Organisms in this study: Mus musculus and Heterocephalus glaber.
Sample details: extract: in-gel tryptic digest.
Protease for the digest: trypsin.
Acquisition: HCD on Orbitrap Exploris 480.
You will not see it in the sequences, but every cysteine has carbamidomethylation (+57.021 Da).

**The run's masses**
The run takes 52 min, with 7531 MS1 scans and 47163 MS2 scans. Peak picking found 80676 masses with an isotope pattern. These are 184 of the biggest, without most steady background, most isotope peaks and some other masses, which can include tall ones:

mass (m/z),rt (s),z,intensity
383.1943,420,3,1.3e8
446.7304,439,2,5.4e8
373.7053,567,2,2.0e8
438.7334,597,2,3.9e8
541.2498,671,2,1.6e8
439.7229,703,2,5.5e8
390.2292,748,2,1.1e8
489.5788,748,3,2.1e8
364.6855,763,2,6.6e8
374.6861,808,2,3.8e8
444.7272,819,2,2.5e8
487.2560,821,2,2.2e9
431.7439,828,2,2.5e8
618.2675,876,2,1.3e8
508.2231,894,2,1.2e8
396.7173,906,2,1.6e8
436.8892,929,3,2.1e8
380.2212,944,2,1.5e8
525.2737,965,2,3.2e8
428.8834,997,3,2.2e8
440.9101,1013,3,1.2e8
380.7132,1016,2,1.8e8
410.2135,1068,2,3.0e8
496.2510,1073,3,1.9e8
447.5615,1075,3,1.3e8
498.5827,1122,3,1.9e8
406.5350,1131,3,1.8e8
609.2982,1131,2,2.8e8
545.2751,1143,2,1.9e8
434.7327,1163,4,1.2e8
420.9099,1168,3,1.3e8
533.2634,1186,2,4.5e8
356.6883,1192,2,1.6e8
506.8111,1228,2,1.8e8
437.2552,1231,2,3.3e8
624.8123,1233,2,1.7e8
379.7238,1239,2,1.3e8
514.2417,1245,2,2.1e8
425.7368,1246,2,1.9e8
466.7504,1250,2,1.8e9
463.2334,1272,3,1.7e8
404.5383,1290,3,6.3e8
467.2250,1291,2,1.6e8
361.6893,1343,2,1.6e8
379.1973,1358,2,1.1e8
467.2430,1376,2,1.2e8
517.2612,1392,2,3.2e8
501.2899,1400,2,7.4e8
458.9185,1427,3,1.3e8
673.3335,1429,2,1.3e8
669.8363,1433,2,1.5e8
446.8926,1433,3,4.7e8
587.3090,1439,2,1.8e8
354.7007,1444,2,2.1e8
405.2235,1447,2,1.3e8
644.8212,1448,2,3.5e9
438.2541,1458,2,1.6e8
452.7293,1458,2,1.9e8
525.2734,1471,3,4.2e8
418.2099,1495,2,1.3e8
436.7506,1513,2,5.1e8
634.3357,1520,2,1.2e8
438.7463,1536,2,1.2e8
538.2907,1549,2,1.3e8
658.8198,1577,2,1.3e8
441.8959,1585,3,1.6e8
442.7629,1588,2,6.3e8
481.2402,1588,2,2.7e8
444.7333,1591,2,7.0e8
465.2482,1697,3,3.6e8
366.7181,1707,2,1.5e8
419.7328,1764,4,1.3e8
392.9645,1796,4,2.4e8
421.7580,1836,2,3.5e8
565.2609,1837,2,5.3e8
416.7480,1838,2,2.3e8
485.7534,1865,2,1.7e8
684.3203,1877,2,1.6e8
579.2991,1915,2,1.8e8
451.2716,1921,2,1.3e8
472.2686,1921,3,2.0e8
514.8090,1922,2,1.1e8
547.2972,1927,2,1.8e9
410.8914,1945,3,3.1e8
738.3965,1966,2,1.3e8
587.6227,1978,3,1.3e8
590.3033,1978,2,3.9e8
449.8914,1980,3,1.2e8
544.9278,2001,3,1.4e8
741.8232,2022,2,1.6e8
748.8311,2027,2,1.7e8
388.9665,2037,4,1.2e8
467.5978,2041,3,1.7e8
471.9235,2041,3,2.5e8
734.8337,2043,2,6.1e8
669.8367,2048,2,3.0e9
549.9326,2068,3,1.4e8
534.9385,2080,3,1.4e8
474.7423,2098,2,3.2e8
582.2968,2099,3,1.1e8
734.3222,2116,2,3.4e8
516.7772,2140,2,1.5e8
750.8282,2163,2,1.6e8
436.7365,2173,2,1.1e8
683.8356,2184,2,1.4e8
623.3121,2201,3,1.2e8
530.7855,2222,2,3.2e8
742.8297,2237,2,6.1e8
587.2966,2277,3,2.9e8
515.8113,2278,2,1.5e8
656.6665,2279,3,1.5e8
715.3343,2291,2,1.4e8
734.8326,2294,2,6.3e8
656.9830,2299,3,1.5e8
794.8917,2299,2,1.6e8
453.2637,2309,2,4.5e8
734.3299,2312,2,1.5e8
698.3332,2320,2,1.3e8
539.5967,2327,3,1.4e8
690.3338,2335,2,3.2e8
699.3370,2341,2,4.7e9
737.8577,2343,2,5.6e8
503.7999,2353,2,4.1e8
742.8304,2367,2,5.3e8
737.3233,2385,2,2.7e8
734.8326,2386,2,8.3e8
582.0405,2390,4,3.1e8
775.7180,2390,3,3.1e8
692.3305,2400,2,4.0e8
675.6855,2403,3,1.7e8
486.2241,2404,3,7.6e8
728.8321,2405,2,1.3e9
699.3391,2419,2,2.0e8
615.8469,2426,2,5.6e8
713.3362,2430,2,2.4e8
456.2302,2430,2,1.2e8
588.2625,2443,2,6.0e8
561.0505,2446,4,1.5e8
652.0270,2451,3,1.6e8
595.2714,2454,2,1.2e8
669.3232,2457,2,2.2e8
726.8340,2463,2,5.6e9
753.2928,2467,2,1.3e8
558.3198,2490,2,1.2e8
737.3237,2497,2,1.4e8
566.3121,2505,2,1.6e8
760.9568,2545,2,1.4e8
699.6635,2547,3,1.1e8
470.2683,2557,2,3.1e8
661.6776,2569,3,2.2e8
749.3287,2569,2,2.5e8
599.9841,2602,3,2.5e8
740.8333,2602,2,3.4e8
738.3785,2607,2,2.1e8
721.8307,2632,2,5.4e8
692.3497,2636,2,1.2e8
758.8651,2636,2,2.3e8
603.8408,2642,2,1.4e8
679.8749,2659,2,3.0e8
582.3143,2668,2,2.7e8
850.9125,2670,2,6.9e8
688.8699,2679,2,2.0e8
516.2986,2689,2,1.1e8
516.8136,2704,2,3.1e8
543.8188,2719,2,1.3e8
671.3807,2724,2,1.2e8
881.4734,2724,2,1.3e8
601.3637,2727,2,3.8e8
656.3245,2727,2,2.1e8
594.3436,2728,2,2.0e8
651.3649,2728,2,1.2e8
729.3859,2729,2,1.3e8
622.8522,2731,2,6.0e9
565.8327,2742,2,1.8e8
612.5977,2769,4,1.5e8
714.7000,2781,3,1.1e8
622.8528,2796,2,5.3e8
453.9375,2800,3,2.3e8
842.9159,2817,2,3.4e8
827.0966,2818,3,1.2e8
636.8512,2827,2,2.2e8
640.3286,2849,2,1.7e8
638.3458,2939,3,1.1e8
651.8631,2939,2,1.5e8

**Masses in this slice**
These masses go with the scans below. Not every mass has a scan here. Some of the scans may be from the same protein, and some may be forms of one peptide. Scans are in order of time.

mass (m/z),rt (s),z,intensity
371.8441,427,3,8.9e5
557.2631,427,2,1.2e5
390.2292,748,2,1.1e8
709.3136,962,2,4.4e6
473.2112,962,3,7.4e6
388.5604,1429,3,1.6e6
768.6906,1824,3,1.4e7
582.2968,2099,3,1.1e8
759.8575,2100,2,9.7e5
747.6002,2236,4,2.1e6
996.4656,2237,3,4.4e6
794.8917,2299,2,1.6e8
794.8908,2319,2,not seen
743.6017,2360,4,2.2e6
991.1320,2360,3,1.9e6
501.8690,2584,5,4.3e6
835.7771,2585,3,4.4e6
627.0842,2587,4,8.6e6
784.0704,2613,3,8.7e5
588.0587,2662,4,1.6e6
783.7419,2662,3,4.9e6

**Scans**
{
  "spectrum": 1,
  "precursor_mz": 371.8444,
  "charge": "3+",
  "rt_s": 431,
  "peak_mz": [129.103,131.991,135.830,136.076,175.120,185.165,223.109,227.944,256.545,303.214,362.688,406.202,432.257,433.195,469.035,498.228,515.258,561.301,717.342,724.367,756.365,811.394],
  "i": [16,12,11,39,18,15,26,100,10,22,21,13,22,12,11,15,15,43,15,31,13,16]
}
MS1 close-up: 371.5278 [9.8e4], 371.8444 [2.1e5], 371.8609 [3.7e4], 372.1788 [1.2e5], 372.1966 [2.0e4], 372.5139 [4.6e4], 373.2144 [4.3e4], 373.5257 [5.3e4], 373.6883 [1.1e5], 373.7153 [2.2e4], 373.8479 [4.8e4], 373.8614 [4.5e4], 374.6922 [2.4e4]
Assignments:
136.08 → immonium Y
175.12 → y1
303.21 → y2
362.69 → y5++
406.20 → y6++
432.26 → y3
498.23 → y8-NH3++
561.30 → y4
724.37 → y5
811.39 → y6
Potential peptides:
* TNSSYEEKR (almost certain, 99%)
Protein: Glutathione S-transferase (LOC101705794, G5BQX2, Heterocephalus glaber)

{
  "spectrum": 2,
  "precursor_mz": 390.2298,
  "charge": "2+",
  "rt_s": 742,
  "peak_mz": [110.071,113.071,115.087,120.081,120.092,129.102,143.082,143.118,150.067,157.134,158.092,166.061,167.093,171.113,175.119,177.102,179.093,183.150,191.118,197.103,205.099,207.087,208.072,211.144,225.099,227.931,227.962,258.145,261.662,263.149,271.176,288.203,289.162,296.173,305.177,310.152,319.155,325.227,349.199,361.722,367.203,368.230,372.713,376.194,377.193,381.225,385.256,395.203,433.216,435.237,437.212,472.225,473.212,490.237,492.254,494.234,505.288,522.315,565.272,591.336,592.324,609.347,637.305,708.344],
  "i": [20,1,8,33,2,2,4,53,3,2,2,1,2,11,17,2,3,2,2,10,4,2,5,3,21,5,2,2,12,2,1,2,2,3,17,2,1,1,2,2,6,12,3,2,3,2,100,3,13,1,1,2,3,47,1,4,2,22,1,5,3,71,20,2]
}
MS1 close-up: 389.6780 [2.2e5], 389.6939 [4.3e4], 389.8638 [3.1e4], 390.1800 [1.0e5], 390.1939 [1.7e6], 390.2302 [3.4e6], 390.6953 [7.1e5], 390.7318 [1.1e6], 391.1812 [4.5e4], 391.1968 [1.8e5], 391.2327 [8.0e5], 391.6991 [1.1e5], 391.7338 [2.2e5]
Assignments:
110.07 → immonium H
143.12 → a2
158.09 → y1-NH3
171.11 → b2
175.12 → y1
183.15 → internal PI-CO
197.10 → internal SH-CO
207.09 → internal SH-H2O
211.14 → internal PI
225.10 → internal SH
258.15 → b3
261.66 → y4++
271.18 → y2-NH3
288.20 → y2
296.17 → y5-H2O++
305.18 → y5++
361.72 → y6++
368.23 → y3-NH3
377.19 → b4-H2O
381.23 → precursor-H2O++
385.26 → y3
395.20 → b4
435.24 → internal ISHP
492.25 → b5
505.29 → y4-NH3
522.32 → y4
591.34 → y5-H2O
592.32 → y5-NH3
609.35 → y5
Potential peptides:
* GISHPIR (almost certain, 99%)
Protein: Glutathione S-transferase (LOC101705794, G5BQX2, Heterocephalus glaber)
Probably mixed in: AAFGGSGGR (2+, m/z 390.19): b2 143.08, y3 289.16, y4 376.19, y5 433.22, y6 490.24, y7 637.31, y8 708.34

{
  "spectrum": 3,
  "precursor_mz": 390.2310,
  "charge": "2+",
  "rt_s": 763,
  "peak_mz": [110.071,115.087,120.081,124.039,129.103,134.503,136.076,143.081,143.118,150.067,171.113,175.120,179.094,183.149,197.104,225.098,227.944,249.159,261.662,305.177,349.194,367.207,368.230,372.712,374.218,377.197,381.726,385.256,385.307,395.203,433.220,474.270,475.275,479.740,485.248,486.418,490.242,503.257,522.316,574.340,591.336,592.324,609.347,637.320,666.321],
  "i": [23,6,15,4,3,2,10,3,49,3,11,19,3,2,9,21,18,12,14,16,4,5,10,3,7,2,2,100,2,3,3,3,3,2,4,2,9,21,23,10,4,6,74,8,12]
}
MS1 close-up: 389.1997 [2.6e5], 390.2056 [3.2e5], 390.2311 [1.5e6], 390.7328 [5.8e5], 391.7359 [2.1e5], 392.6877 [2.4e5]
Same precursor as scan 2 and at about the same time. Shared peaks include scan 2's b2, b4, y1, y3, y4, y4++, y5 and y5++.
Assignments:
110.07 → immonium H
143.12 → a2
171.11 → b2
175.12 → y1
197.10 → internal SH-CO
225.10 → internal SH
261.66 → y4++
305.18 → y5++
367.21 → a4
368.23 → y3-NH3
377.20 → b4-H2O
385.26 → y3
395.20 → b4
522.32 → y4
591.34 → y5-H2O
592.32 → y5-NH3
609.35 → y5
Potential peptides:
* GISHPIR (highly likely, 85%)
* none of these (less likely, 15%)
Protein: Glutathione S-transferase (LOC101705794, G5BQX2, Heterocephalus glaber)

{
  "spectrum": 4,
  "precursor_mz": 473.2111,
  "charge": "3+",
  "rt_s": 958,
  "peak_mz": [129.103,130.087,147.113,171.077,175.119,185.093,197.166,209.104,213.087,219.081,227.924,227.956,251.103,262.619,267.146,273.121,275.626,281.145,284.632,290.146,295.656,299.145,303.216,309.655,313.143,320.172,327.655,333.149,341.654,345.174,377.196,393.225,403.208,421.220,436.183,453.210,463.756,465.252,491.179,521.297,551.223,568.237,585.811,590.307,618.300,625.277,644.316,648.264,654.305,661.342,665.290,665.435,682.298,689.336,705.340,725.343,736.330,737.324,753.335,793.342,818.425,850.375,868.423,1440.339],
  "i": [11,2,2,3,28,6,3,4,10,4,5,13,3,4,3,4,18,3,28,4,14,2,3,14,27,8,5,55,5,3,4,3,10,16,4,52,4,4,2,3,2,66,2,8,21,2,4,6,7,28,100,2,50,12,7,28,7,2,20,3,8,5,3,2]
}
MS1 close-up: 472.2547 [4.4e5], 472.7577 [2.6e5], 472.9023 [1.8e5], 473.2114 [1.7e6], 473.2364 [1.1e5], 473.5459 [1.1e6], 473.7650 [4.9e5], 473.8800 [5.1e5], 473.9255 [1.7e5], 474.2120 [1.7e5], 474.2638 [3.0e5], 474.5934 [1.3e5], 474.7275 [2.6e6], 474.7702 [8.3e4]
Assignments:
175.12 → y1
185.09 → internal PD-CO
213.09 → internal PD
273.12 → y2-NH3
275.63 → b4-H2O++
284.63 → b4++
290.15 → y2
313.14 → b5++
320.17 → b2
333.15 → y5++
341.65 → b6++
393.23 → a3
403.21 → b3-H2O
421.22 → b3
436.18 → y3-NH3
453.21 → y3
491.18 → internal PDYD
568.24 → y4
618.30 → b6-CH4SO
625.28 → b5
648.26 → y5-NH3
654.31 → a6
665.29 → y5
682.30 → b6
689.34 → b7-CH4SO
725.34 → a7
736.33 → y6
753.34 → b7
793.34 → y7
Potential peptides:
* RYTM[Oxidation]GGAPDYDR (almost certain, 99%)
Protein: Glutathione S-transferase (LOC101705794, G5BQX2, Heterocephalus glaber)

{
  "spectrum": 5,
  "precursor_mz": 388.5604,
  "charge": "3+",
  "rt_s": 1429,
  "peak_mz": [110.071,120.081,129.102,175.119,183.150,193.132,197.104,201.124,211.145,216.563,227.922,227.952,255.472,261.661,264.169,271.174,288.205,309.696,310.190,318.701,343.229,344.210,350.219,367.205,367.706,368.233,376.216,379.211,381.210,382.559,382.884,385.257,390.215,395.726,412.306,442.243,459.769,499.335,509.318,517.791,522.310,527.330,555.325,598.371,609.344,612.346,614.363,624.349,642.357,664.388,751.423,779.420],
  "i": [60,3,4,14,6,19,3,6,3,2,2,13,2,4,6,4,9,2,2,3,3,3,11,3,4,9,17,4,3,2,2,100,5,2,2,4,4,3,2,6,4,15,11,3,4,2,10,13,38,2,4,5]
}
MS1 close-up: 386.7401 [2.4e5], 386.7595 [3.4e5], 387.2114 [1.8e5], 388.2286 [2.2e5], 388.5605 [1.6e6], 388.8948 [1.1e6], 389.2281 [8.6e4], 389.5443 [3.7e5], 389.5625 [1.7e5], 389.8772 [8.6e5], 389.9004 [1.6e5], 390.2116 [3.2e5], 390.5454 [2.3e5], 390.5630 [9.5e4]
Relative to scan 3, the neutral mass is about 384.21 Da heavier. Shared peaks include scan 3's y1, y3, y4, y4++ and y5. Moved by the same mass: that scan's b2 to 555.33 (b5 here), b4 to 779.42 (b7 here).
Assignments:
110.07 → immonium H
175.12 → y1
183.15 → internal PI-CO
193.13 → y3++
201.12 → a2
211.15 → internal PI
261.66 → y4++
271.17 → y2-NH3
288.21 → y2
350.22 → y9+++
367.21 → b3-H2O
368.23 → y3-NH3
381.21 → b7-H2O++
382.56 → precursor-H2O+++
382.88 → precursor-NH3+++
385.26 → y3
390.22 → b7++
442.24 → b4
459.77 → y8-NH3++
522.31 → y4
527.33 → a5
555.33 → b5
609.34 → y5
614.36 → a6
624.35 → b6-H2O
642.36 → b6
751.42 → a7
779.42 → b7
Potential peptides:
* DLRGISHPIR (almost certain, 99%)
Protein: Glutathione S-transferase (LOC101705794, G5BQX2, Heterocephalus glaber)

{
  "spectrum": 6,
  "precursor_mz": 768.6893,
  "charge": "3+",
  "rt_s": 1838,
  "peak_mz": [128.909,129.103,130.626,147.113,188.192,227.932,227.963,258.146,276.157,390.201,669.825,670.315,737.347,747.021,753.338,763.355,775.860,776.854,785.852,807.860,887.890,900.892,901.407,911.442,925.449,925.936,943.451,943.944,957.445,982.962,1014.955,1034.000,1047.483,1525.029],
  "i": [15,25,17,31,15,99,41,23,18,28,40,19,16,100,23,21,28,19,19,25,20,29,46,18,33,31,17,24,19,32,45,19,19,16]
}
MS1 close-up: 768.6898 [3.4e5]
Assignments:
129.10 → y1-H2O
147.11 → y1
258.15 → y2-H2O
276.16 → y2
390.20 → y3
669.83 → y10++
747.02 → precursor-CH4SO+++
753.34 → b7
775.86 → y12++
807.86 → b14++
900.89 → b15++
957.45 → b16++
Potential peptides:
* RYTM[Oxidation]GGAPDYDRSQWLNEK with an M+1 precursor (highly likely, 90%)
Protein: Glutathione S-transferase (LOC101705794, G5BQX2, Heterocephalus glaber)

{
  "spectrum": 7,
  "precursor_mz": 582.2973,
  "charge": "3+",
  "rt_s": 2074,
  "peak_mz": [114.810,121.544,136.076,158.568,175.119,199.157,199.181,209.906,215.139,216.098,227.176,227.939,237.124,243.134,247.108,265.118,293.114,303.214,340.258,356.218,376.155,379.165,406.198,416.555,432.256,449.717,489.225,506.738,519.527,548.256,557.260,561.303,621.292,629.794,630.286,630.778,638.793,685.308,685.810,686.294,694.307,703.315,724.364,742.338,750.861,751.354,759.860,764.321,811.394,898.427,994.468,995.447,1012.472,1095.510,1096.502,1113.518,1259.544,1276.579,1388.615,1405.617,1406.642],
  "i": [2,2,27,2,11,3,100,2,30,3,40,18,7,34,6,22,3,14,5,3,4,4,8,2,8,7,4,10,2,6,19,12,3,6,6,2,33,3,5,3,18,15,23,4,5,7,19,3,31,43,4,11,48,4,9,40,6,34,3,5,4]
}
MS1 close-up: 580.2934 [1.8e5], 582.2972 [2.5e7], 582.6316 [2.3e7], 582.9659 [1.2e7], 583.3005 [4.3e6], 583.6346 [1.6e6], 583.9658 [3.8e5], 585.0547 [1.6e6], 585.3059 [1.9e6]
Compared with scan 1, the neutral mass is about 631.36 Da heavier. Shared peaks include scan 1's y1, y2, y3, y4, y5, y6 and y6++.
Assignments:
136.08 → immonium Y
175.12 → y1
199.18 → a2
215.14 → internal LE-CO
216.10 → internal TN
227.18 → b2
237.12 → internal YT-CO
243.13 → internal LE
247.11 → internal YT-H2O
265.12 → internal YT
293.11 → internal EY
303.21 → y2
340.26 → b3
356.22 → internal ILE
406.20 → y6++
432.26 → y3
449.72 → y7++
506.74 → y8++
548.26 → y9-H2O++
557.26 → y9++
561.30 → y4
629.79 → y10-H2O++
630.29 → y10-NH3++
638.79 → y10++
694.31 → y11-H2O++
703.32 → y11++
724.36 → y5
750.86 → y12-H2O++
759.86 → y12++
811.39 → y6
898.43 → y7
994.47 → y8-H2O
995.45 → y8-NH3
1012.47 → y8
1095.51 → y9-H2O
1096.50 → y9-NH3
1113.52 → y9
1259.54 → y10-NH3
1276.58 → y10
1405.62 → y11
Potential peptides:
* LILEYTNSSYEEKR (almost certain, 99%)
Protein: Glutathione S-transferase (LOC101705794, G5BQX2, Heterocephalus glaber)

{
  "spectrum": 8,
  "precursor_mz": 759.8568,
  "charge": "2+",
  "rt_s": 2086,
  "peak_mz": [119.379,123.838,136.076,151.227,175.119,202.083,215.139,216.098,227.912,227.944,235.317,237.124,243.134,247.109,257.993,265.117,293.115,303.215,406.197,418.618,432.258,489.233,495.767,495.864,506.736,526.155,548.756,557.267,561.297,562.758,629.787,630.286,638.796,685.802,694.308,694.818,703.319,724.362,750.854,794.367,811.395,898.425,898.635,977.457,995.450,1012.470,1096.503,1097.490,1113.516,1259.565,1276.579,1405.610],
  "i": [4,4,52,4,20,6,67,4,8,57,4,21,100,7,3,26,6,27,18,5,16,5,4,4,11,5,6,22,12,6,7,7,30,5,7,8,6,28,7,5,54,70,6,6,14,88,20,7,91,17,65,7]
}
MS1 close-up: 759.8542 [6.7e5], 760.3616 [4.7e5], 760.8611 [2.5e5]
Compared with scan 7, the neutral mass is about 226.17 Da lighter. The two peak together, so the shorter may have broken off the longer in the ion source. Shared peaks include that scan's y8, y8++, y9, y9++, y10, y10++, y11 and y11++.
Assignments:
136.08 → immonium Y
175.12 → y1
202.08 → internal NS
215.14 → a2
216.10 → internal TN
237.12 → internal YT-CO
243.13 → b2
247.11 → internal YT-H2O
265.12 → internal YT
293.12 → internal EY
303.22 → y2
406.20 → b3
432.26 → y3
489.23 → b4-H2O
506.74 → y8++
557.27 → y9++
561.30 → y4
629.79 → y10-H2O++
630.29 → y10-NH3++
638.80 → y10++
694.31 → y11-H2O++
703.32 → y11++
724.36 → y5
750.85 → precursor-H2O++
794.37 → y6-NH3
811.40 → y6
898.43 → y7
995.45 → y8-NH3
1012.47 → y8
1096.50 → y9-NH3
1113.52 → y9
1259.57 → y10-NH3
1276.58 → y10
1405.61 → y11
Potential peptides:
* LEYTNSSYEEKR (almost certain, 99%)
Protein: Glutathione S-transferase (LOC101705794, G5BQX2, Heterocephalus glaber)

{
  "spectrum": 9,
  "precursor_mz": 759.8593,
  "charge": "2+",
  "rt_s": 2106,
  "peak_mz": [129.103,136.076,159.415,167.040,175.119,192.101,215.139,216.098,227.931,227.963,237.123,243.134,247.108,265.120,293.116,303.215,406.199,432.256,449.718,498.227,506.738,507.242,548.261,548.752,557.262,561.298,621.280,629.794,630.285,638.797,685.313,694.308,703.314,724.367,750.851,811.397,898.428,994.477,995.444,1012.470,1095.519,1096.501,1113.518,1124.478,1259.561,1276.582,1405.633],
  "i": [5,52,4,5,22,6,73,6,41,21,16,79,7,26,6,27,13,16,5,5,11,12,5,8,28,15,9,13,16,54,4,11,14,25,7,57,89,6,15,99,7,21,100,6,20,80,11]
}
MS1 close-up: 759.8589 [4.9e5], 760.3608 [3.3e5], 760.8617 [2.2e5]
The same precursor as scan 8 and at about the same time. Recurring here: scan 8's y8, y8++, y9, y9++, y10, y10++, y11 and y11++.
Assignments:
136.08 → immonium Y
175.12 → y1
215.14 → a2
216.10 → internal TN
237.12 → internal YT-CO
243.13 → b2
247.11 → internal YT-H2O
265.12 → internal YT
293.12 → internal EY
303.22 → y2
406.20 → b3
432.26 → y3
449.72 → y7++
498.23 → y8-NH3++
506.74 → y8++
507.24 → b4
548.26 → y9-H2O++
548.75 → y9-NH3++
557.26 → y9++
561.30 → y4
621.28 → b5
629.79 → y10-H2O++
630.29 → y10-NH3++
638.80 → y10++
694.31 → y11-H2O++
703.31 → y11++
724.37 → y5
750.85 → precursor-H2O++
811.40 → y6
898.43 → y7
995.44 → y8-NH3
1012.47 → y8
1095.52 → y9-H2O
1096.50 → y9-NH3
1113.52 → y9
1259.56 → y10-NH3
1276.58 → y10
1405.63 → y11
Potential peptides:
* LEYTNSSYEEKR (almost certain, 99%)
Protein: Glutathione S-transferase (LOC101705794, G5BQX2, Heterocephalus glaber)

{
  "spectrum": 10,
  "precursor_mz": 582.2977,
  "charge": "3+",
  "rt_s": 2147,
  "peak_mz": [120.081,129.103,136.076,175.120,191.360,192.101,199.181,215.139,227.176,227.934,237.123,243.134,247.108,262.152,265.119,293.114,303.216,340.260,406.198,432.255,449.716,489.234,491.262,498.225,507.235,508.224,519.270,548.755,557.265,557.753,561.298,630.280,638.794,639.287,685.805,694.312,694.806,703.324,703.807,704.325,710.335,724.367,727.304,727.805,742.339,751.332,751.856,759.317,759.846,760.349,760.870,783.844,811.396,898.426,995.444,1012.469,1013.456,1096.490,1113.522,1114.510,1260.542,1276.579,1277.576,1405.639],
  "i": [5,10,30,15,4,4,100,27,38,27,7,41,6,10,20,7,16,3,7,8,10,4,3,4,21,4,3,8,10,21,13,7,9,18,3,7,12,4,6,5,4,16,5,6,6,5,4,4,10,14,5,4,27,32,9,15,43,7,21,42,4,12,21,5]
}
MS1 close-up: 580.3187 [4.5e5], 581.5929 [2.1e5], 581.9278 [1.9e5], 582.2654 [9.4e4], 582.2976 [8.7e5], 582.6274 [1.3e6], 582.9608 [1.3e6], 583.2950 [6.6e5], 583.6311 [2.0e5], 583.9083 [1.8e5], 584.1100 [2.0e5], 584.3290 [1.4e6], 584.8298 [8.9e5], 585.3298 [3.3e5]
The same precursor as scan 7. Recurring here: that scan's y8, y9, y9++, y10, y10++, y11, y11++ and y12++.
Assignments:
136.08 → immonium Y
175.12 → y1
199.18 → a2
215.14 → internal LE-CO
227.18 → b2
237.12 → internal YT-CO
243.13 → internal LE
247.11 → internal YT-H2O
265.12 → internal YT
293.11 → internal EY
303.22 → y2
340.26 → b3
406.20 → y6++
432.26 → y3
449.72 → y7++
498.23 → y8-NH3++
548.76 → y9-NH3++
557.27 → y9++
561.30 → y4
630.28 → y10-NH3++
638.79 → y10++
694.31 → y11-H2O++
694.81 → y11-NH3++
703.32 → y11++
724.37 → y5
751.33 → y12-NH3++
759.85 → y12++
760.35 → y12++ isotope
811.40 → y6
898.43 → y7
995.44 → y8-NH3
1012.47 → y8
1096.49 → y9-NH3
1113.52 → y9
1276.58 → y10
1405.64 → y11
Potential peptides:
* LILEYTNSSYEEKR (almost certain, 99%)
Protein: Glutathione S-transferase (LOC101705794, G5BQX2, Heterocephalus glaber)

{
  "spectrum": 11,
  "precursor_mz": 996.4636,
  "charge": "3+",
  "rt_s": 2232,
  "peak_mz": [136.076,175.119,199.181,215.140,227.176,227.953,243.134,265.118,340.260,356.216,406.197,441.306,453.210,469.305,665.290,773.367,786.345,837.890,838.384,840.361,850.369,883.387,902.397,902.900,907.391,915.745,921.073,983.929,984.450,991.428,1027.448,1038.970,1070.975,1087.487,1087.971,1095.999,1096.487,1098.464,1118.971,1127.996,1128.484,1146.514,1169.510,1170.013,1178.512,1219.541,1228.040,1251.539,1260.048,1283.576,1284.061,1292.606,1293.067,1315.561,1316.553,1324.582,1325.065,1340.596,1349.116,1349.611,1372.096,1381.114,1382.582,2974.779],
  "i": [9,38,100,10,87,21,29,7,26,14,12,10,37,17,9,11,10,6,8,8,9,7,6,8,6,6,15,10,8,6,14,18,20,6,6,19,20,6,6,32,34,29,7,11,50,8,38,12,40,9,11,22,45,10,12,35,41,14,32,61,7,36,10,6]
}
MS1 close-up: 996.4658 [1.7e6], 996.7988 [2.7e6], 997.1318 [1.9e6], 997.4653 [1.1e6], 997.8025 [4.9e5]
Compared with scan 4, this peptide measures about 1569.76 Da heavier. The peaks in common include that scan's y1, y3 and y5.
Assignments:
136.08 → immonium Y
175.12 → y1
199.18 → a2
215.14 → internal LE-CO
227.18 → b2
243.13 → internal LE
265.12 → internal YT
340.26 → b3
406.20 → internal LEY
441.31 → a4
453.21 → y3
469.31 → b4
665.29 → y5
773.37 → y13++
837.89 → y14++
850.37 → y8
883.39 → y22+++
902.40 → y15++
902.90 → y15++ isotope
921.07 → y23+++
983.93 → y16++
1027.45 → y17++
1038.97 → y18-CH4SO++
1070.98 → y18++
1098.46 → y10
1118.97 → y19-H2O++
1128.00 → y19++
1146.51 → y20-CH4SO++
1169.51 → y20-H2O++
1170.01 → y20-NH3++
1178.51 → y20++
1228.04 → y21-CH4SO++
1251.54 → y21-NH3++
1260.05 → y21++
1315.56 → y22-H2O++
1324.58 → y22++
1340.60 → b23-H2O++
1349.12 → y23-CH4SO++
1349.61 → b23++
1372.10 → y23-H2O++
1381.11 → y23++
Potential peptides:
* LILEYTNSSYEEKRYTM[Oxidation]GGAPDYDR (almost certain, 99%)
Protein: Glutathione S-transferase (LOC101705794, G5BQX2, Heterocephalus glaber)

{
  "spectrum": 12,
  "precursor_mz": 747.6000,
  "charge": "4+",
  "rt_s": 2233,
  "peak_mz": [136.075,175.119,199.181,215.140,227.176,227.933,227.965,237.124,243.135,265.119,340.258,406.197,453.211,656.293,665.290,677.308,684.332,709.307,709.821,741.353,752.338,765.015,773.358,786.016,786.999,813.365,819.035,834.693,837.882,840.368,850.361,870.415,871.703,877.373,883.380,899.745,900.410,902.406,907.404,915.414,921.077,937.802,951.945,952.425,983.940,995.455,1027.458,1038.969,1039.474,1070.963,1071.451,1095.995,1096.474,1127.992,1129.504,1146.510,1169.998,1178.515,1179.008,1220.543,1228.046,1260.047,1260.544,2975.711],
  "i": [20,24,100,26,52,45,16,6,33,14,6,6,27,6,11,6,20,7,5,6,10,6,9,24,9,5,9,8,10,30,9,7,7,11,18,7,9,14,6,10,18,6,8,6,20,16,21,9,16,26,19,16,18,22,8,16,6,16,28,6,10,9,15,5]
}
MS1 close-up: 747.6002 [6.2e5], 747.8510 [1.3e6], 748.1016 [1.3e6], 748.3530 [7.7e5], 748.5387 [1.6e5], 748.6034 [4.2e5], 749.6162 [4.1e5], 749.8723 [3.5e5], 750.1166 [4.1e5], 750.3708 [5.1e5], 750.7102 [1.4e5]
The same neutral mass as scan 11, in a different charge state and at about the same time. The peaks in common include that scan's y16++, y17++, y18++, y19++, y20++, y21++, y22+++ and y23+++.
Assignments:
136.08 → immonium Y
175.12 → y1
199.18 → a2
215.14 → internal LE-CO
227.18 → b2
237.12 → internal YT-CO
243.14 → internal LE
265.12 → internal YT
340.26 → b3
406.20 → internal LEY
453.21 → y3
656.29 → y16+++
665.29 → y5
709.31 → y12++
752.34 → y19+++
773.36 → y13++
786.02 → y20+++
837.88 → y14++
840.37 → y21+++
850.36 → y8
883.38 → y22+++
902.41 → y15++
921.08 → y23+++
983.94 → y16++
995.46 → y17-CH4SO++
1027.46 → y17++
1038.97 → y18-CH4SO++
1039.47 → y18-CH4SO++ isotope
1070.96 → y18++
1096.00 → y19-CH4SO++
1127.99 → y19++
1146.51 → y20-CH4SO++
1170.00 → y20-NH3++
1178.52 → y20++
1179.01 → y20++ isotope
1228.05 → y21-CH4SO++
1260.05 → y21++
1260.54 → y21++ isotope
Potential peptides:
* LILEYTNSSYEEKRYTM[Oxidation]GGAPDYDR (almost certain, 99%)
Protein: Glutathione S-transferase (LOC101705794, G5BQX2, Heterocephalus glaber)

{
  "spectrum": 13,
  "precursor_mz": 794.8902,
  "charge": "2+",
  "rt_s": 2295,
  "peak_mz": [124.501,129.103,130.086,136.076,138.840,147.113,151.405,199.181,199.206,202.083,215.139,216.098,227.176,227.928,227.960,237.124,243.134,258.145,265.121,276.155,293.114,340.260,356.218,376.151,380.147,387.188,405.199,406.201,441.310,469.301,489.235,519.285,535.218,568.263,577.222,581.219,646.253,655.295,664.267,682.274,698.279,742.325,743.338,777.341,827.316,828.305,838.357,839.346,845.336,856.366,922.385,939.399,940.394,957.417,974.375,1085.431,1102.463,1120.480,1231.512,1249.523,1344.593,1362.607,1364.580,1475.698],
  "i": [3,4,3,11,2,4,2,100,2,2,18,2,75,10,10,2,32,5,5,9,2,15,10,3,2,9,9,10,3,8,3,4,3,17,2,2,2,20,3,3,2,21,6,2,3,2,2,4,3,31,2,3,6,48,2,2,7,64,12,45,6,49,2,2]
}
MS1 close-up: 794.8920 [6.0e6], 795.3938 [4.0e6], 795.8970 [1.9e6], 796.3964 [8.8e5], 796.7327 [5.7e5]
Relative to scan 7, the neutral mass is about 156.10 Da lighter. Recurring here: that scan's b2 and b3. Shifted by that mass: that scan's y2 to 147.11 (y1 here), y3 to 276.16 (y2 here), y4 to 405.20 (y3 here), y5 to 568.26 (y4 here), y6 to 655.30 (y5 here).
Assignments:
129.10 → y1-H2O
130.09 → y1-NH3
136.08 → immonium Y
147.11 → y1
199.18 → a2
202.08 → internal NS
215.14 → internal LE-CO
216.10 → internal TN
227.18 → b2
243.13 → internal LE
258.15 → y2-H2O
276.16 → y2
293.11 → internal EY
340.26 → b3
356.22 → internal ILE
380.15 → internal SYE
387.19 → y3-H2O
405.20 → y3
406.20 → internal LEY
441.31 → a4
469.30 → b4
519.29 → internal ILEY
568.26 → y4
655.30 → y5
742.33 → y6
838.36 → y7-H2O
839.35 → y7-NH3
856.37 → y7
939.40 → y8-H2O
940.39 → y8-NH3
957.42 → y8
1102.46 → y9-H2O
1120.48 → y9
1231.51 → y10-H2O
1249.52 → y10
1344.59 → y11-H2O
1362.61 → y11
1475.70 → y12
Potential peptides:
* LILEYTNSSYEEK (almost certain, 99%)
Protein: Glutathione S-transferase (LOC101705794, G5BQX2, Heterocephalus glaber)

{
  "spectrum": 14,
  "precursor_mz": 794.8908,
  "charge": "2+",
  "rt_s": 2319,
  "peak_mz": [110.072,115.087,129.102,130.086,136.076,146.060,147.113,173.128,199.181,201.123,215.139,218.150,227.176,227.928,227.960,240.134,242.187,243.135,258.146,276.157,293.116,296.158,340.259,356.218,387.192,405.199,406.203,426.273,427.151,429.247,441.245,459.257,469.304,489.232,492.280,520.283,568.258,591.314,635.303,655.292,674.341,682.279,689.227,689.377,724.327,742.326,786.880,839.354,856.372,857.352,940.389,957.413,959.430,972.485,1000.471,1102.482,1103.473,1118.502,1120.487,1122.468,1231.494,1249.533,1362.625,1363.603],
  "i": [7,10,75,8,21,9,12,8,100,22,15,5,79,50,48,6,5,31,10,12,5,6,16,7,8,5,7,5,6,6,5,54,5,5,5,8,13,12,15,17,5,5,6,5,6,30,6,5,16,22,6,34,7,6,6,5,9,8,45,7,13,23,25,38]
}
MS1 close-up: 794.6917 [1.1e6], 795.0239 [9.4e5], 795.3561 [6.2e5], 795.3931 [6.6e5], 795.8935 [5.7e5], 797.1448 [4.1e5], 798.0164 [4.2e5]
The same precursor as scan 13 and at about the same time. Shared peaks include scan 13's y4, y5, y6, y7, y8, y9, y10 and y11.
Assignments:
129.10 → y1-H2O
130.09 → y1-NH3
136.08 → immonium Y
147.11 → y1
199.18 → a2
215.14 → internal LE-CO
227.18 → b2
243.14 → internal LE
258.15 → y2-H2O
276.16 → y2
293.12 → internal EY
340.26 → b3
356.22 → internal ILE
387.19 → y3-H2O
405.20 → y3
469.30 → b4
568.26 → y4
655.29 → y5
724.33 → y6-H2O
742.33 → y6
839.35 → y7-NH3
856.37 → y7
940.39 → y8-NH3
957.41 → y8
1102.48 → y9-H2O
1103.47 → y9-NH3
1120.49 → y9
1231.49 → y10-H2O
1249.53 → y10
1362.63 → y11
Potential peptides:
* LILEYTNSSYEEK (almost certain, 99%)
Protein: Glutathione S-transferase (LOC101705794, G5BQX2, Heterocephalus glaber)

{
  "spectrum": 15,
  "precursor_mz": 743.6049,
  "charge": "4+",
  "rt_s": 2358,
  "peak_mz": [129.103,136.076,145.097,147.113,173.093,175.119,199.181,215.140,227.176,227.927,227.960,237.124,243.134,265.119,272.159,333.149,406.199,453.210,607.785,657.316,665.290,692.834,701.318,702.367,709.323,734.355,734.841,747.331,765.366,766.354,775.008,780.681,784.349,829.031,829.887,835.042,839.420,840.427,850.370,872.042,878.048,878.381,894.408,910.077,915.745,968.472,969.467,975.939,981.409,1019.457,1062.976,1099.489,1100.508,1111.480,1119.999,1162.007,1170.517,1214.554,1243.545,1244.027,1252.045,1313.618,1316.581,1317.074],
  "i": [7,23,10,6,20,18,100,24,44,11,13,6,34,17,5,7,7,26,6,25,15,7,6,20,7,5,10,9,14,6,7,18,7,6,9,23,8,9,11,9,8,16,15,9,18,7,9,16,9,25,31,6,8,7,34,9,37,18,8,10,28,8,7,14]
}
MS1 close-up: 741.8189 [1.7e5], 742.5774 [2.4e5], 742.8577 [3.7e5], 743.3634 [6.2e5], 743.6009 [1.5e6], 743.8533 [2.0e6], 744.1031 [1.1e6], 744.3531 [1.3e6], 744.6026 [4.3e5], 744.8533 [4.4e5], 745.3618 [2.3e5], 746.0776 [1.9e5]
Compared with scan 11, the neutral mass is about 15.98 Da lighter. The peaks in common include scan 11's b2, y1, y3, y5 and y8. Shifted by that mass, divided by the ion's charge: that scan's y13++ to 765.37, y14++ to 829.89, y15++ to 894.41, y16++ to 975.94, y17++ to 1019.46.
Assignments:
136.08 → immonium Y
175.12 → y1
199.18 → a2
215.14 → internal LE-CO
227.18 → b2
237.12 → internal YT-CO
243.13 → internal LE
265.12 → internal YT
333.15 → y5++
406.20 → internal LEY
453.21 → y3
665.29 → y5
701.32 → y12++
765.37 → y13++
780.68 → y20+++
829.89 → y14++
835.04 → y21+++
850.37 → y8
878.05 → y22+++
878.38 → y22+++ isotope
894.41 → y15++
915.75 → y23+++
975.94 → y16++
981.41 → y9
1019.46 → y17++
1062.98 → y18++
1111.48 → y19-NH3++
1120.00 → y19++
1162.01 → y20-NH3++
1170.52 → y20++
1243.55 → y21-NH3++
1252.05 → y21++
1313.62 → b11
1316.58 → y22++
1317.07 → y22++ isotope
Potential peptides:
* LILEYTNSSYEEKRYTMGGAPDYDR (almost certain, 99%)
Protein: Glutathione S-transferase (LOC101705794, G5BQX2, Heterocephalus glaber)

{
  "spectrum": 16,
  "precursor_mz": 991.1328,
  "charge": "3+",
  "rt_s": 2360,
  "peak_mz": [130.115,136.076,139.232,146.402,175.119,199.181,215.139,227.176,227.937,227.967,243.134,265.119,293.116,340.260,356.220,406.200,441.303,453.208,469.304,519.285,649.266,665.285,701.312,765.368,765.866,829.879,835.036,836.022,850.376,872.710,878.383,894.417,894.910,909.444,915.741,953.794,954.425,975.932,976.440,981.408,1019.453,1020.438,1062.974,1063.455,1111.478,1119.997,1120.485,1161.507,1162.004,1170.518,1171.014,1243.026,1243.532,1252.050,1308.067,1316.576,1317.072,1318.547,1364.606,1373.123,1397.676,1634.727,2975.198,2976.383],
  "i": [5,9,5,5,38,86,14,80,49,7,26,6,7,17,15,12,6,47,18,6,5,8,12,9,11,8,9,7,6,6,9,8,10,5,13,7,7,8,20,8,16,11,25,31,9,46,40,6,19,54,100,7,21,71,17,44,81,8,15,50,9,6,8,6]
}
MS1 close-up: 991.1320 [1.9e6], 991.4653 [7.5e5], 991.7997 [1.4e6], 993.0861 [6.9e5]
The same neutral mass as scan 15, at another charge and at about the same time. Shared peaks include scan 15's y16++, y17++, y18++, y19++, y20++, y21++, y22++ and y23+++.
Assignments:
136.08 → immonium Y
175.12 → y1
199.18 → a2
215.14 → internal LE-CO
227.18 → b2
243.13 → internal LE
265.12 → internal YT
293.12 → internal EY
340.26 → b3
356.22 → internal ILE
406.20 → internal LEY
453.21 → y3
469.30 → b4
519.29 → internal ILEY
665.29 → y5
701.31 → y12++
765.37 → y13++
765.87 → y13++ isotope
829.88 → y14++
850.38 → y8
894.42 → y15++
915.74 → y23+++
975.93 → y16++
981.41 → y9
1019.45 → y17++
1062.97 → y18++
1111.48 → y19-NH3++
1120.00 → y19++
1161.51 → y20-H2O++
1162.00 → y20-NH3++
1170.52 → y20++
1171.01 → y20++ isotope
1243.03 → y21-H2O++
1243.53 → y21-NH3++
1252.05 → y21++
1308.07 → y22-NH3++
1316.58 → y22++
1317.07 → y22++ isotope
1364.61 → y23-NH3++
1373.12 → y23++
Potential peptides:
* LILEYTNSSYEEKRYTMGGAPDYDR (almost certain, 99%)
Protein: Glutathione S-transferase (LOC101705794, G5BQX2, Heterocephalus glaber)

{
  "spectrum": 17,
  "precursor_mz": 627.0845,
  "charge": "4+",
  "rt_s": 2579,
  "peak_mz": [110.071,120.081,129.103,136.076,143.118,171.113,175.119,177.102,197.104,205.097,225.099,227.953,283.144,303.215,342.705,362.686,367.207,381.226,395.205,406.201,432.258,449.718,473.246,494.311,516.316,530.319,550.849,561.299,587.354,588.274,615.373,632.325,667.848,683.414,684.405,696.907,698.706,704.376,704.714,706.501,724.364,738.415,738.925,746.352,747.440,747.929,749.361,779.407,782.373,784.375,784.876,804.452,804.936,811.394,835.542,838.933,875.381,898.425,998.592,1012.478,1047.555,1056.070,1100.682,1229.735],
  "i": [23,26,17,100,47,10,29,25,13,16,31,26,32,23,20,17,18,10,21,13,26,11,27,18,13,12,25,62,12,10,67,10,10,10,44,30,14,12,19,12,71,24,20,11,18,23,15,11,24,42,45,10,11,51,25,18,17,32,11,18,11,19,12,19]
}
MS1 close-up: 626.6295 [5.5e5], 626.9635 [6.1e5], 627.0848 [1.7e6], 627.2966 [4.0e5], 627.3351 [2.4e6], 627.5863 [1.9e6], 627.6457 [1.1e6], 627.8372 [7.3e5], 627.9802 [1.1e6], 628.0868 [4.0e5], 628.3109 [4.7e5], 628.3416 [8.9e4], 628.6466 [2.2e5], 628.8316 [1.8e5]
Relative to scan 10, this peptide measures about 760.44 Da heavier. Shared peaks include scan 10's y3, y4, y5, y6, y6++, y7, y7++ and y8. Shifted by that mass: that scan's b3 to 1100.68 (b10 here).
Assignments:
110.07 → immonium H
136.08 → immonium Y
143.12 → a2
171.11 → b2
175.12 → y1
197.10 → internal SH-CO
225.10 → internal SH
303.22 → y2
362.69 → y5++
367.21 → a4
381.23 → b7++
395.21 → b4
406.20 → y6++
432.26 → y3
449.72 → y7++
494.31 → b9++
550.85 → b10++
561.30 → y4
615.37 → b11++
696.91 → b12++
704.38 → y17+++
704.71 → y17+++ isotope
706.50 → internal PIRLIL
724.36 → y5
738.42 → b13-H2O++
738.93 → b13-NH3++
804.45 → b14++
811.39 → y6
898.43 → y7
1012.48 → y8
1047.56 → y17-NH3++
1056.07 → y17++
1100.68 → b10
1229.74 → b11
Potential peptides:
* GISHPIRLILEYTNSSYEEKR (almost certain, 99%)
Protein: Glutathione S-transferase (LOC101705794, G5BQX2, Heterocephalus glaber)

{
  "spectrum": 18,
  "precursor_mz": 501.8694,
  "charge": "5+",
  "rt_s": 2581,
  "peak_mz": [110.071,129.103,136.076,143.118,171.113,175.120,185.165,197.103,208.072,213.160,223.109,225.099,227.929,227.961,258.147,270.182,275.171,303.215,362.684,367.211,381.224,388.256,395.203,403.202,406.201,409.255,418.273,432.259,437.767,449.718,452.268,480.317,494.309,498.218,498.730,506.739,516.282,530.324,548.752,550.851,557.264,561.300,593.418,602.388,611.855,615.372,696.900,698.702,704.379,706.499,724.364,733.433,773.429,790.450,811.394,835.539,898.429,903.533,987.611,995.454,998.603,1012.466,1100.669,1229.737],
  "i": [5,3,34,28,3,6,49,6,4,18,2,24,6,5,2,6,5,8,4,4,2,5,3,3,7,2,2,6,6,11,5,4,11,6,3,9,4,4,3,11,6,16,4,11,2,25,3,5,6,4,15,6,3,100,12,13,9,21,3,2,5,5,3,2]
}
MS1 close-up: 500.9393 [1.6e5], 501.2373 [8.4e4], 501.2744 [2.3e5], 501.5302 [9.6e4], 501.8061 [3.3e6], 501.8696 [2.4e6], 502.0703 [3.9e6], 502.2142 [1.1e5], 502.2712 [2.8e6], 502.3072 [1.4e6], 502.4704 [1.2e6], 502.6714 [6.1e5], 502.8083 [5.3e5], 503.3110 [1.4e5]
The same neutral mass as scan 17, in a different charge state and at about the same time. Recurring here: that scan's y5, y5++, y6, y6++, y7, y7++, y8 and y17+++.
Assignments:
110.07 → immonium H
136.08 → immonium Y
143.12 → a2
171.11 → b2
175.12 → y1
197.10 → internal SH-CO
225.10 → internal SH
258.15 → b3
303.22 → y2
362.68 → y5++
367.21 → a4
381.22 → b7++
395.20 → b4
406.20 → y6++
432.26 → y3
437.77 → b8++
449.72 → y7++
494.31 → b9++
506.74 → y8++
548.75 → y9-NH3++
550.85 → b10++
557.26 → y9++
561.30 → y4
593.42 → internal PIRLI
615.37 → b11++
696.90 → b12++
704.38 → y17+++
706.50 → internal PIRLIL
724.36 → y5
811.39 → y6
898.43 → y7
987.61 → b9
995.45 → y8-NH3
1012.47 → y8
1229.74 → b11
Potential peptides:
* GISHPIRLILEYTNSSYEEKR (almost certain, 99%)
Protein: Glutathione S-transferase (LOC101705794, G5BQX2, Heterocephalus glaber)

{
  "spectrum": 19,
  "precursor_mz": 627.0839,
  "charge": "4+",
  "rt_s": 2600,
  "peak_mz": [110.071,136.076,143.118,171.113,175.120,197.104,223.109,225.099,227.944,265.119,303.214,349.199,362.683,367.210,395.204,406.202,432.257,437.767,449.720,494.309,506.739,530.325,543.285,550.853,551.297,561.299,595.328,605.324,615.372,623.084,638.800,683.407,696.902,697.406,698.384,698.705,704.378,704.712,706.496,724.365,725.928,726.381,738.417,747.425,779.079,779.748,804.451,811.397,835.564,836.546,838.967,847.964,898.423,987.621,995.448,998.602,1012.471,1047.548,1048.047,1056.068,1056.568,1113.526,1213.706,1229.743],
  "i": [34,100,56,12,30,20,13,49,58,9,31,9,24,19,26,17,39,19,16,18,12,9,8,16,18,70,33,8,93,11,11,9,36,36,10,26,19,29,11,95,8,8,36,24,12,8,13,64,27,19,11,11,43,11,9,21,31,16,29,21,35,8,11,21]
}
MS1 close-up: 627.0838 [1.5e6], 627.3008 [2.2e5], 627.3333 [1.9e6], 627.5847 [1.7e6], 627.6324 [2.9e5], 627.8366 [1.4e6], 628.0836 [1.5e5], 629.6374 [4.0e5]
Same precursor as scan 17 and at about the same time. Shared peaks include that scan's y5++, y6, y6++, y7, y7++, y8, y17++ and y17+++.
Assignments:
110.07 → immonium H
136.08 → immonium Y
143.12 → a2
171.11 → b2
175.12 → y1
197.10 → internal SH-CO
225.10 → internal SH
265.12 → internal YT
303.21 → y2
362.68 → y5++
367.21 → a4
395.20 → b4
406.20 → y6++
432.26 → y3
437.77 → b8++
449.72 → y7++
494.31 → b9++
506.74 → y8++
543.29 → y4-H2O
550.85 → b10++
561.30 → y4
615.37 → b11++
638.80 → y10++
696.90 → b12++
697.41 → b12++ isotope
704.38 → y17+++
704.71 → y17+++ isotope
706.50 → internal PIRLIL
724.37 → y5
738.42 → b13-H2O++
747.43 → b13++
779.08 → y19+++
804.45 → b14++
811.40 → y6
838.97 → b15-H2O++
847.96 → b15++
898.42 → y7
987.62 → b9
995.45 → y8-NH3
1012.47 → y8
1047.55 → y17-NH3++
1048.05 → y17-NH3++ isotope
1056.07 → y17++
1056.57 → y17++ isotope
1113.53 → y9
1229.74 → b11
Potential peptides:
* GISHPIRLILEYTNSSYEEKR (almost certain, 99%)
Protein: Glutathione S-transferase (LOC101705794, G5BQX2, Heterocephalus glaber)

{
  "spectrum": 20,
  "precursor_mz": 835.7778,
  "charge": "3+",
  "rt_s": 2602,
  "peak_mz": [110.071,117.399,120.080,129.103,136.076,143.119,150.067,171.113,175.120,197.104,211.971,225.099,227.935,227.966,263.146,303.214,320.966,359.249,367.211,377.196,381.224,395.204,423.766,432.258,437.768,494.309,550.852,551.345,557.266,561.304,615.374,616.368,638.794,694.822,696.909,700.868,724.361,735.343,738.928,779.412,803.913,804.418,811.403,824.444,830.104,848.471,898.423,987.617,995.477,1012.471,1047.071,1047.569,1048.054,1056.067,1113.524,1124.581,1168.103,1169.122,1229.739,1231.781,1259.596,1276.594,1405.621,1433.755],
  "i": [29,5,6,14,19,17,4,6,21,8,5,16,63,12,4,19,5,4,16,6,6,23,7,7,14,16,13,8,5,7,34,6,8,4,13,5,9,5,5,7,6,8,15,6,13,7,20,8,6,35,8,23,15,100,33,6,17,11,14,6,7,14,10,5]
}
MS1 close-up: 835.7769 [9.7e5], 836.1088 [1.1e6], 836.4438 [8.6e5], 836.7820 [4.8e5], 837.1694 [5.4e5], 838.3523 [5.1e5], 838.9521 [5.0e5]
Same neutral mass as scan 18, in a different charge state and at about the same time. Shared peaks include scan 18's y2, y3, y4, y5, y6, y7, y8 and y9++.
Assignments:
110.07 → immonium H
136.08 → immonium Y
143.12 → a2
171.11 → b2
175.12 → y1
197.10 → internal SH-CO
225.10 → internal SH
303.21 → y2
367.21 → a4
377.20 → b4-H2O
381.22 → b7++
395.20 → b4
432.26 → y3
437.77 → b8++
494.31 → b9++
550.85 → b10++
557.27 → y9++
561.30 → y4
615.37 → b11++
638.79 → y10++
696.91 → b12++
724.36 → y5
738.93 → b13-NH3++
811.40 → y6
830.10 → precursor-NH3+++
898.42 → y7
987.62 → b9
1012.47 → y8
1047.07 → y17-H2O++
1056.07 → y17++
1113.52 → y9
1124.58 → y18++
1168.10 → y19++
1229.74 → b11
1276.59 → y10
1405.62 → y11
Potential peptides:
* GISHPIRLILEYTNSSYEEKR (almost certain, 99%)
Protein: Glutathione S-transferase (LOC101705794, G5BQX2, Heterocephalus glaber)

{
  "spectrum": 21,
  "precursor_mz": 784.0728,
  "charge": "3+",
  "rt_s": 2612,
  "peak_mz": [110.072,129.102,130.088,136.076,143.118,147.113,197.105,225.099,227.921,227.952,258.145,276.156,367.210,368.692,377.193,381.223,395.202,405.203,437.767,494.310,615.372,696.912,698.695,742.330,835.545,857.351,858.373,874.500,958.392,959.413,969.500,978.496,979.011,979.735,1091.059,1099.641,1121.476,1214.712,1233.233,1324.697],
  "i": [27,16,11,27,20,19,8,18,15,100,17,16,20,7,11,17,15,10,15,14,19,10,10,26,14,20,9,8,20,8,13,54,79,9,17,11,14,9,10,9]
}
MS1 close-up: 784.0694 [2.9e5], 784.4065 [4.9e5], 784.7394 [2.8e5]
Against scan 19, this peptide measures about 155.11 Da lighter. Recurring here: that scan's b4, b8++, b9++, b11++ and b12++. Moved by the same mass, divided by the ion's charge: scan 19's y8 to 857.35 (y7 here), y17++ to 978.50 (y16++ here).
Assignments:
110.07 → immonium H
129.10 → y1-H2O
130.09 → y1-NH3
136.08 → immonium Y
143.12 → a2
147.11 → y1
197.11 → internal SH-CO
225.10 → internal SH
258.15 → b3
276.16 → y2
367.21 → a4
377.19 → b4-H2O
381.22 → b7++
395.20 → b4
405.20 → y3
437.77 → b8++
494.31 → b9++
615.37 → b11++
696.91 → b12++
742.33 → y6
857.35 → y7
958.39 → y8
969.50 → y16-H2O++
978.50 → y16++
1121.48 → y9
Potential peptides:
* GISHPIRLILEYTN[Deamidated]SSYEEK (almost certain, 98%)
Protein: Glutathione S-transferase (LOC101705794, G5BQX2, Heterocephalus glaber)

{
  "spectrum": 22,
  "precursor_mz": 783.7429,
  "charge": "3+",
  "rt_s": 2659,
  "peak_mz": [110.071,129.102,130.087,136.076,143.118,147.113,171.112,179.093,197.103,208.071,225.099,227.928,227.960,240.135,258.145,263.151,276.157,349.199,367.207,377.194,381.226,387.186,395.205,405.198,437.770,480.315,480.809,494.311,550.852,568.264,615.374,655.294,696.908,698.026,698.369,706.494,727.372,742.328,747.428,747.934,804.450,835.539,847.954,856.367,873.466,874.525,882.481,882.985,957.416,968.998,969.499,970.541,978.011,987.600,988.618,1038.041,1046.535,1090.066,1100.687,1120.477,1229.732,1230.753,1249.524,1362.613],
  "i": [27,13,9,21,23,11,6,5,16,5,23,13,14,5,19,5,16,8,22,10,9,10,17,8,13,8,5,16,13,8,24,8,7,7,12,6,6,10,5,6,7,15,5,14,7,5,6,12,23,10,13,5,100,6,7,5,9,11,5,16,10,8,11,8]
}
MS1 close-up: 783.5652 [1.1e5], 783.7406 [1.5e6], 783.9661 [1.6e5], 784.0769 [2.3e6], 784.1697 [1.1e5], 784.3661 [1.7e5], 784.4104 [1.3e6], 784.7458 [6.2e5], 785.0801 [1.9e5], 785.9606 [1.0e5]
Relative to scan 21, this peptide measures about 0.99 Da lighter. The peaks in common include scan 21's b8++, b9++, b11++, b12++, y1, y2, y3 and y6. Shifted by that mass, divided by the ion's charge: that scan's y7 to 856.37, y8 to 957.42, y9 to 1120.48, y16++ to 978.01.
Assignments:
110.07 → immonium H
129.10 → y1-H2O
130.09 → y1-NH3
136.08 → immonium Y
143.12 → a2
147.11 → y1
171.11 → b2
197.10 → internal SH-CO
225.10 → internal SH
240.14 → b3-H2O
258.15 → b3
276.16 → y2
367.21 → a4
377.19 → b4-H2O
381.23 → b7++
387.19 → y3-H2O
395.21 → b4
405.20 → y3
437.77 → b8++
494.31 → b9++
550.85 → b10++
568.26 → y4
615.37 → b11++
655.29 → y5
696.91 → b12++
698.03 → y17+++
706.49 → internal PIRLIL
742.33 → y6
747.43 → b13++
747.93 → b13++ isotope
804.45 → b14++
847.95 → b15++
856.37 → y7
874.53 → b8
882.48 → b16-H2O++
882.99 → b16-H2O++ isotope
957.42 → y8
969.00 → y16-H2O++
969.50 → y16-NH3++
978.01 → y16++
987.60 → b9
1038.04 → y17-NH3++
1046.54 → y17++
1090.07 → y18++
1100.69 → b10
1120.48 → y9
1229.73 → b11
1249.52 → y10
1362.61 → y11
Potential peptides:
* GISHPIRLILEYTNSSYEEK (almost certain, 99%)
Protein: Glutathione S-transferase (LOC101705794, G5BQX2, Heterocephalus glaber)

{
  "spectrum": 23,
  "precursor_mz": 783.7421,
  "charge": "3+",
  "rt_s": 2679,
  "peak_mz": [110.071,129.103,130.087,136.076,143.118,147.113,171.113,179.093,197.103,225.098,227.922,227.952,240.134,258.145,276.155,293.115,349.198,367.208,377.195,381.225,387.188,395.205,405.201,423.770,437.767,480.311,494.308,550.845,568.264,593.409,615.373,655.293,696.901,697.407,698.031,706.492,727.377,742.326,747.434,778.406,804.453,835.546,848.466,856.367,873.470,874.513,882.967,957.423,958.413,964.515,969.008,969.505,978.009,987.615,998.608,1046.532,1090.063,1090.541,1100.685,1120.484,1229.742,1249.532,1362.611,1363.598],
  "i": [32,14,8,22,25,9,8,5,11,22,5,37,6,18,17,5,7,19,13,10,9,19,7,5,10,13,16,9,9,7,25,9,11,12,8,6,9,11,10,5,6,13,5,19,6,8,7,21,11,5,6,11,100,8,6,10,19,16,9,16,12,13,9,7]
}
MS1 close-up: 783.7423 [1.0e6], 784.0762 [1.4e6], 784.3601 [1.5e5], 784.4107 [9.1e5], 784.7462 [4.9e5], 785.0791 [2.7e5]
The same precursor as scan 22 and at about the same time. The peaks in common include scan 22's y8, y9, y10, y11, y16++, y17++, y17+++ and y18++.
Assignments:
110.07 → immonium H
129.10 → y1-H2O
130.09 → y1-NH3
136.08 → immonium Y
143.12 → a2
147.11 → y1
171.11 → b2
197.10 → internal SH-CO
225.10 → internal SH
240.13 → b3-H2O
258.15 → b3
276.16 → y2
293.12 → internal EY
367.21 → a4
377.20 → b4-H2O
381.23 → b7++
387.19 → y3-H2O
395.21 → b4
405.20 → y3
437.77 → b8++
494.31 → b9++
550.85 → b10++
568.26 → y4
615.37 → b11++
655.29 → y5
696.90 → b12++
697.41 → b12++ isotope
698.03 → y17+++
742.33 → y6
747.43 → b13++
804.45 → b14++
856.37 → y7
874.51 → b8
882.97 → b16-NH3++
957.42 → y8
964.52 → b17-NH3++
969.01 → y16-H2O++
969.51 → y16-NH3++
978.01 → y16++
987.62 → b9
1046.53 → y17++
1090.06 → y18++
1100.69 → b10
1120.48 → y9
1229.74 → b11
1249.53 → y10
1362.61 → y11
Potential peptides:
* GISHPIRLILEYTNSSYEEK (almost certain, 99%)
Protein: Glutathione S-transferase (LOC101705794, G5BQX2, Heterocephalus glaber)

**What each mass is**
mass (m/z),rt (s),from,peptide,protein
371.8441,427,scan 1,TNSSYEEKR,Glutathione S-transferase (G5BQX2)
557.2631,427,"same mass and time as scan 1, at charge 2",TNSSYEEKR,Glutathione S-transferase (G5BQX2)
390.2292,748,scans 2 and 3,GISHPIR,Glutathione S-transferase (G5BQX2)
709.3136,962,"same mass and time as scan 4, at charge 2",RYTM[Oxidation]GGAPDYDR,Glutathione S-transferase (G5BQX2)
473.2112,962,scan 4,RYTM[Oxidation]GGAPDYDR,Glutathione S-transferase (G5BQX2)
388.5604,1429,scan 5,DLRGISHPIR,Glutathione S-transferase (G5BQX2)
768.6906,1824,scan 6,RYTM[Oxidation]GGAPDYDRSQWLNEK with an M+1 precursor,Glutathione S-transferase (G5BQX2)
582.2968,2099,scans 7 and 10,LILEYTNSSYEEKR,Glutathione S-transferase (G5BQX2)
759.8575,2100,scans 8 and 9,LEYTNSSYEEKR,Glutathione S-transferase (G5BQX2)
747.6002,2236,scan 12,LILEYTNSSYEEKRYTM[Oxidation]GGAPDYDR,Glutathione S-transferase (G5BQX2)
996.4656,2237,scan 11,LILEYTNSSYEEKRYTM[Oxidation]GGAPDYDR,Glutathione S-transferase (G5BQX2)
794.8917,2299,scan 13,LILEYTNSSYEEK,Glutathione S-transferase (G5BQX2)
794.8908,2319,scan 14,LILEYTNSSYEEK,Glutathione S-transferase (G5BQX2)
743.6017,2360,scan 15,LILEYTNSSYEEKRYTMGGAPDYDR,Glutathione S-transferase (G5BQX2)
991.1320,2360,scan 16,LILEYTNSSYEEKRYTMGGAPDYDR,Glutathione S-transferase (G5BQX2)
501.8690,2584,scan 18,GISHPIRLILEYTNSSYEEKR,Glutathione S-transferase (G5BQX2)
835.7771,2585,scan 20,GISHPIRLILEYTNSSYEEKR,Glutathione S-transferase (G5BQX2)
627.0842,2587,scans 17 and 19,GISHPIRLILEYTNSSYEEKR,Glutathione S-transferase (G5BQX2)
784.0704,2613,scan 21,GISHPIRLILEYTN[Deamidated]SSYEEK,Glutathione S-transferase (G5BQX2)
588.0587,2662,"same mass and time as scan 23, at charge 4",GISHPIRLILEYTNSSYEEK,Glutathione S-transferase (G5BQX2)
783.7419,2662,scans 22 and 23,GISHPIRLILEYTNSSYEEK,Glutathione S-transferase (G5BQX2)

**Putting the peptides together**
- Scans 1, 2, 3, 4, 5, 6, 7, 8, 9, 10, 11, 12, 13, 14, 15, 16, 17, 18, 19, 20, 21, 22 and 23: 11 peptides of Glutathione S-transferase (LOC101705794, G5BQX2, Heterocephalus glaber). These scans cover residues 9-50 of its 218 residues.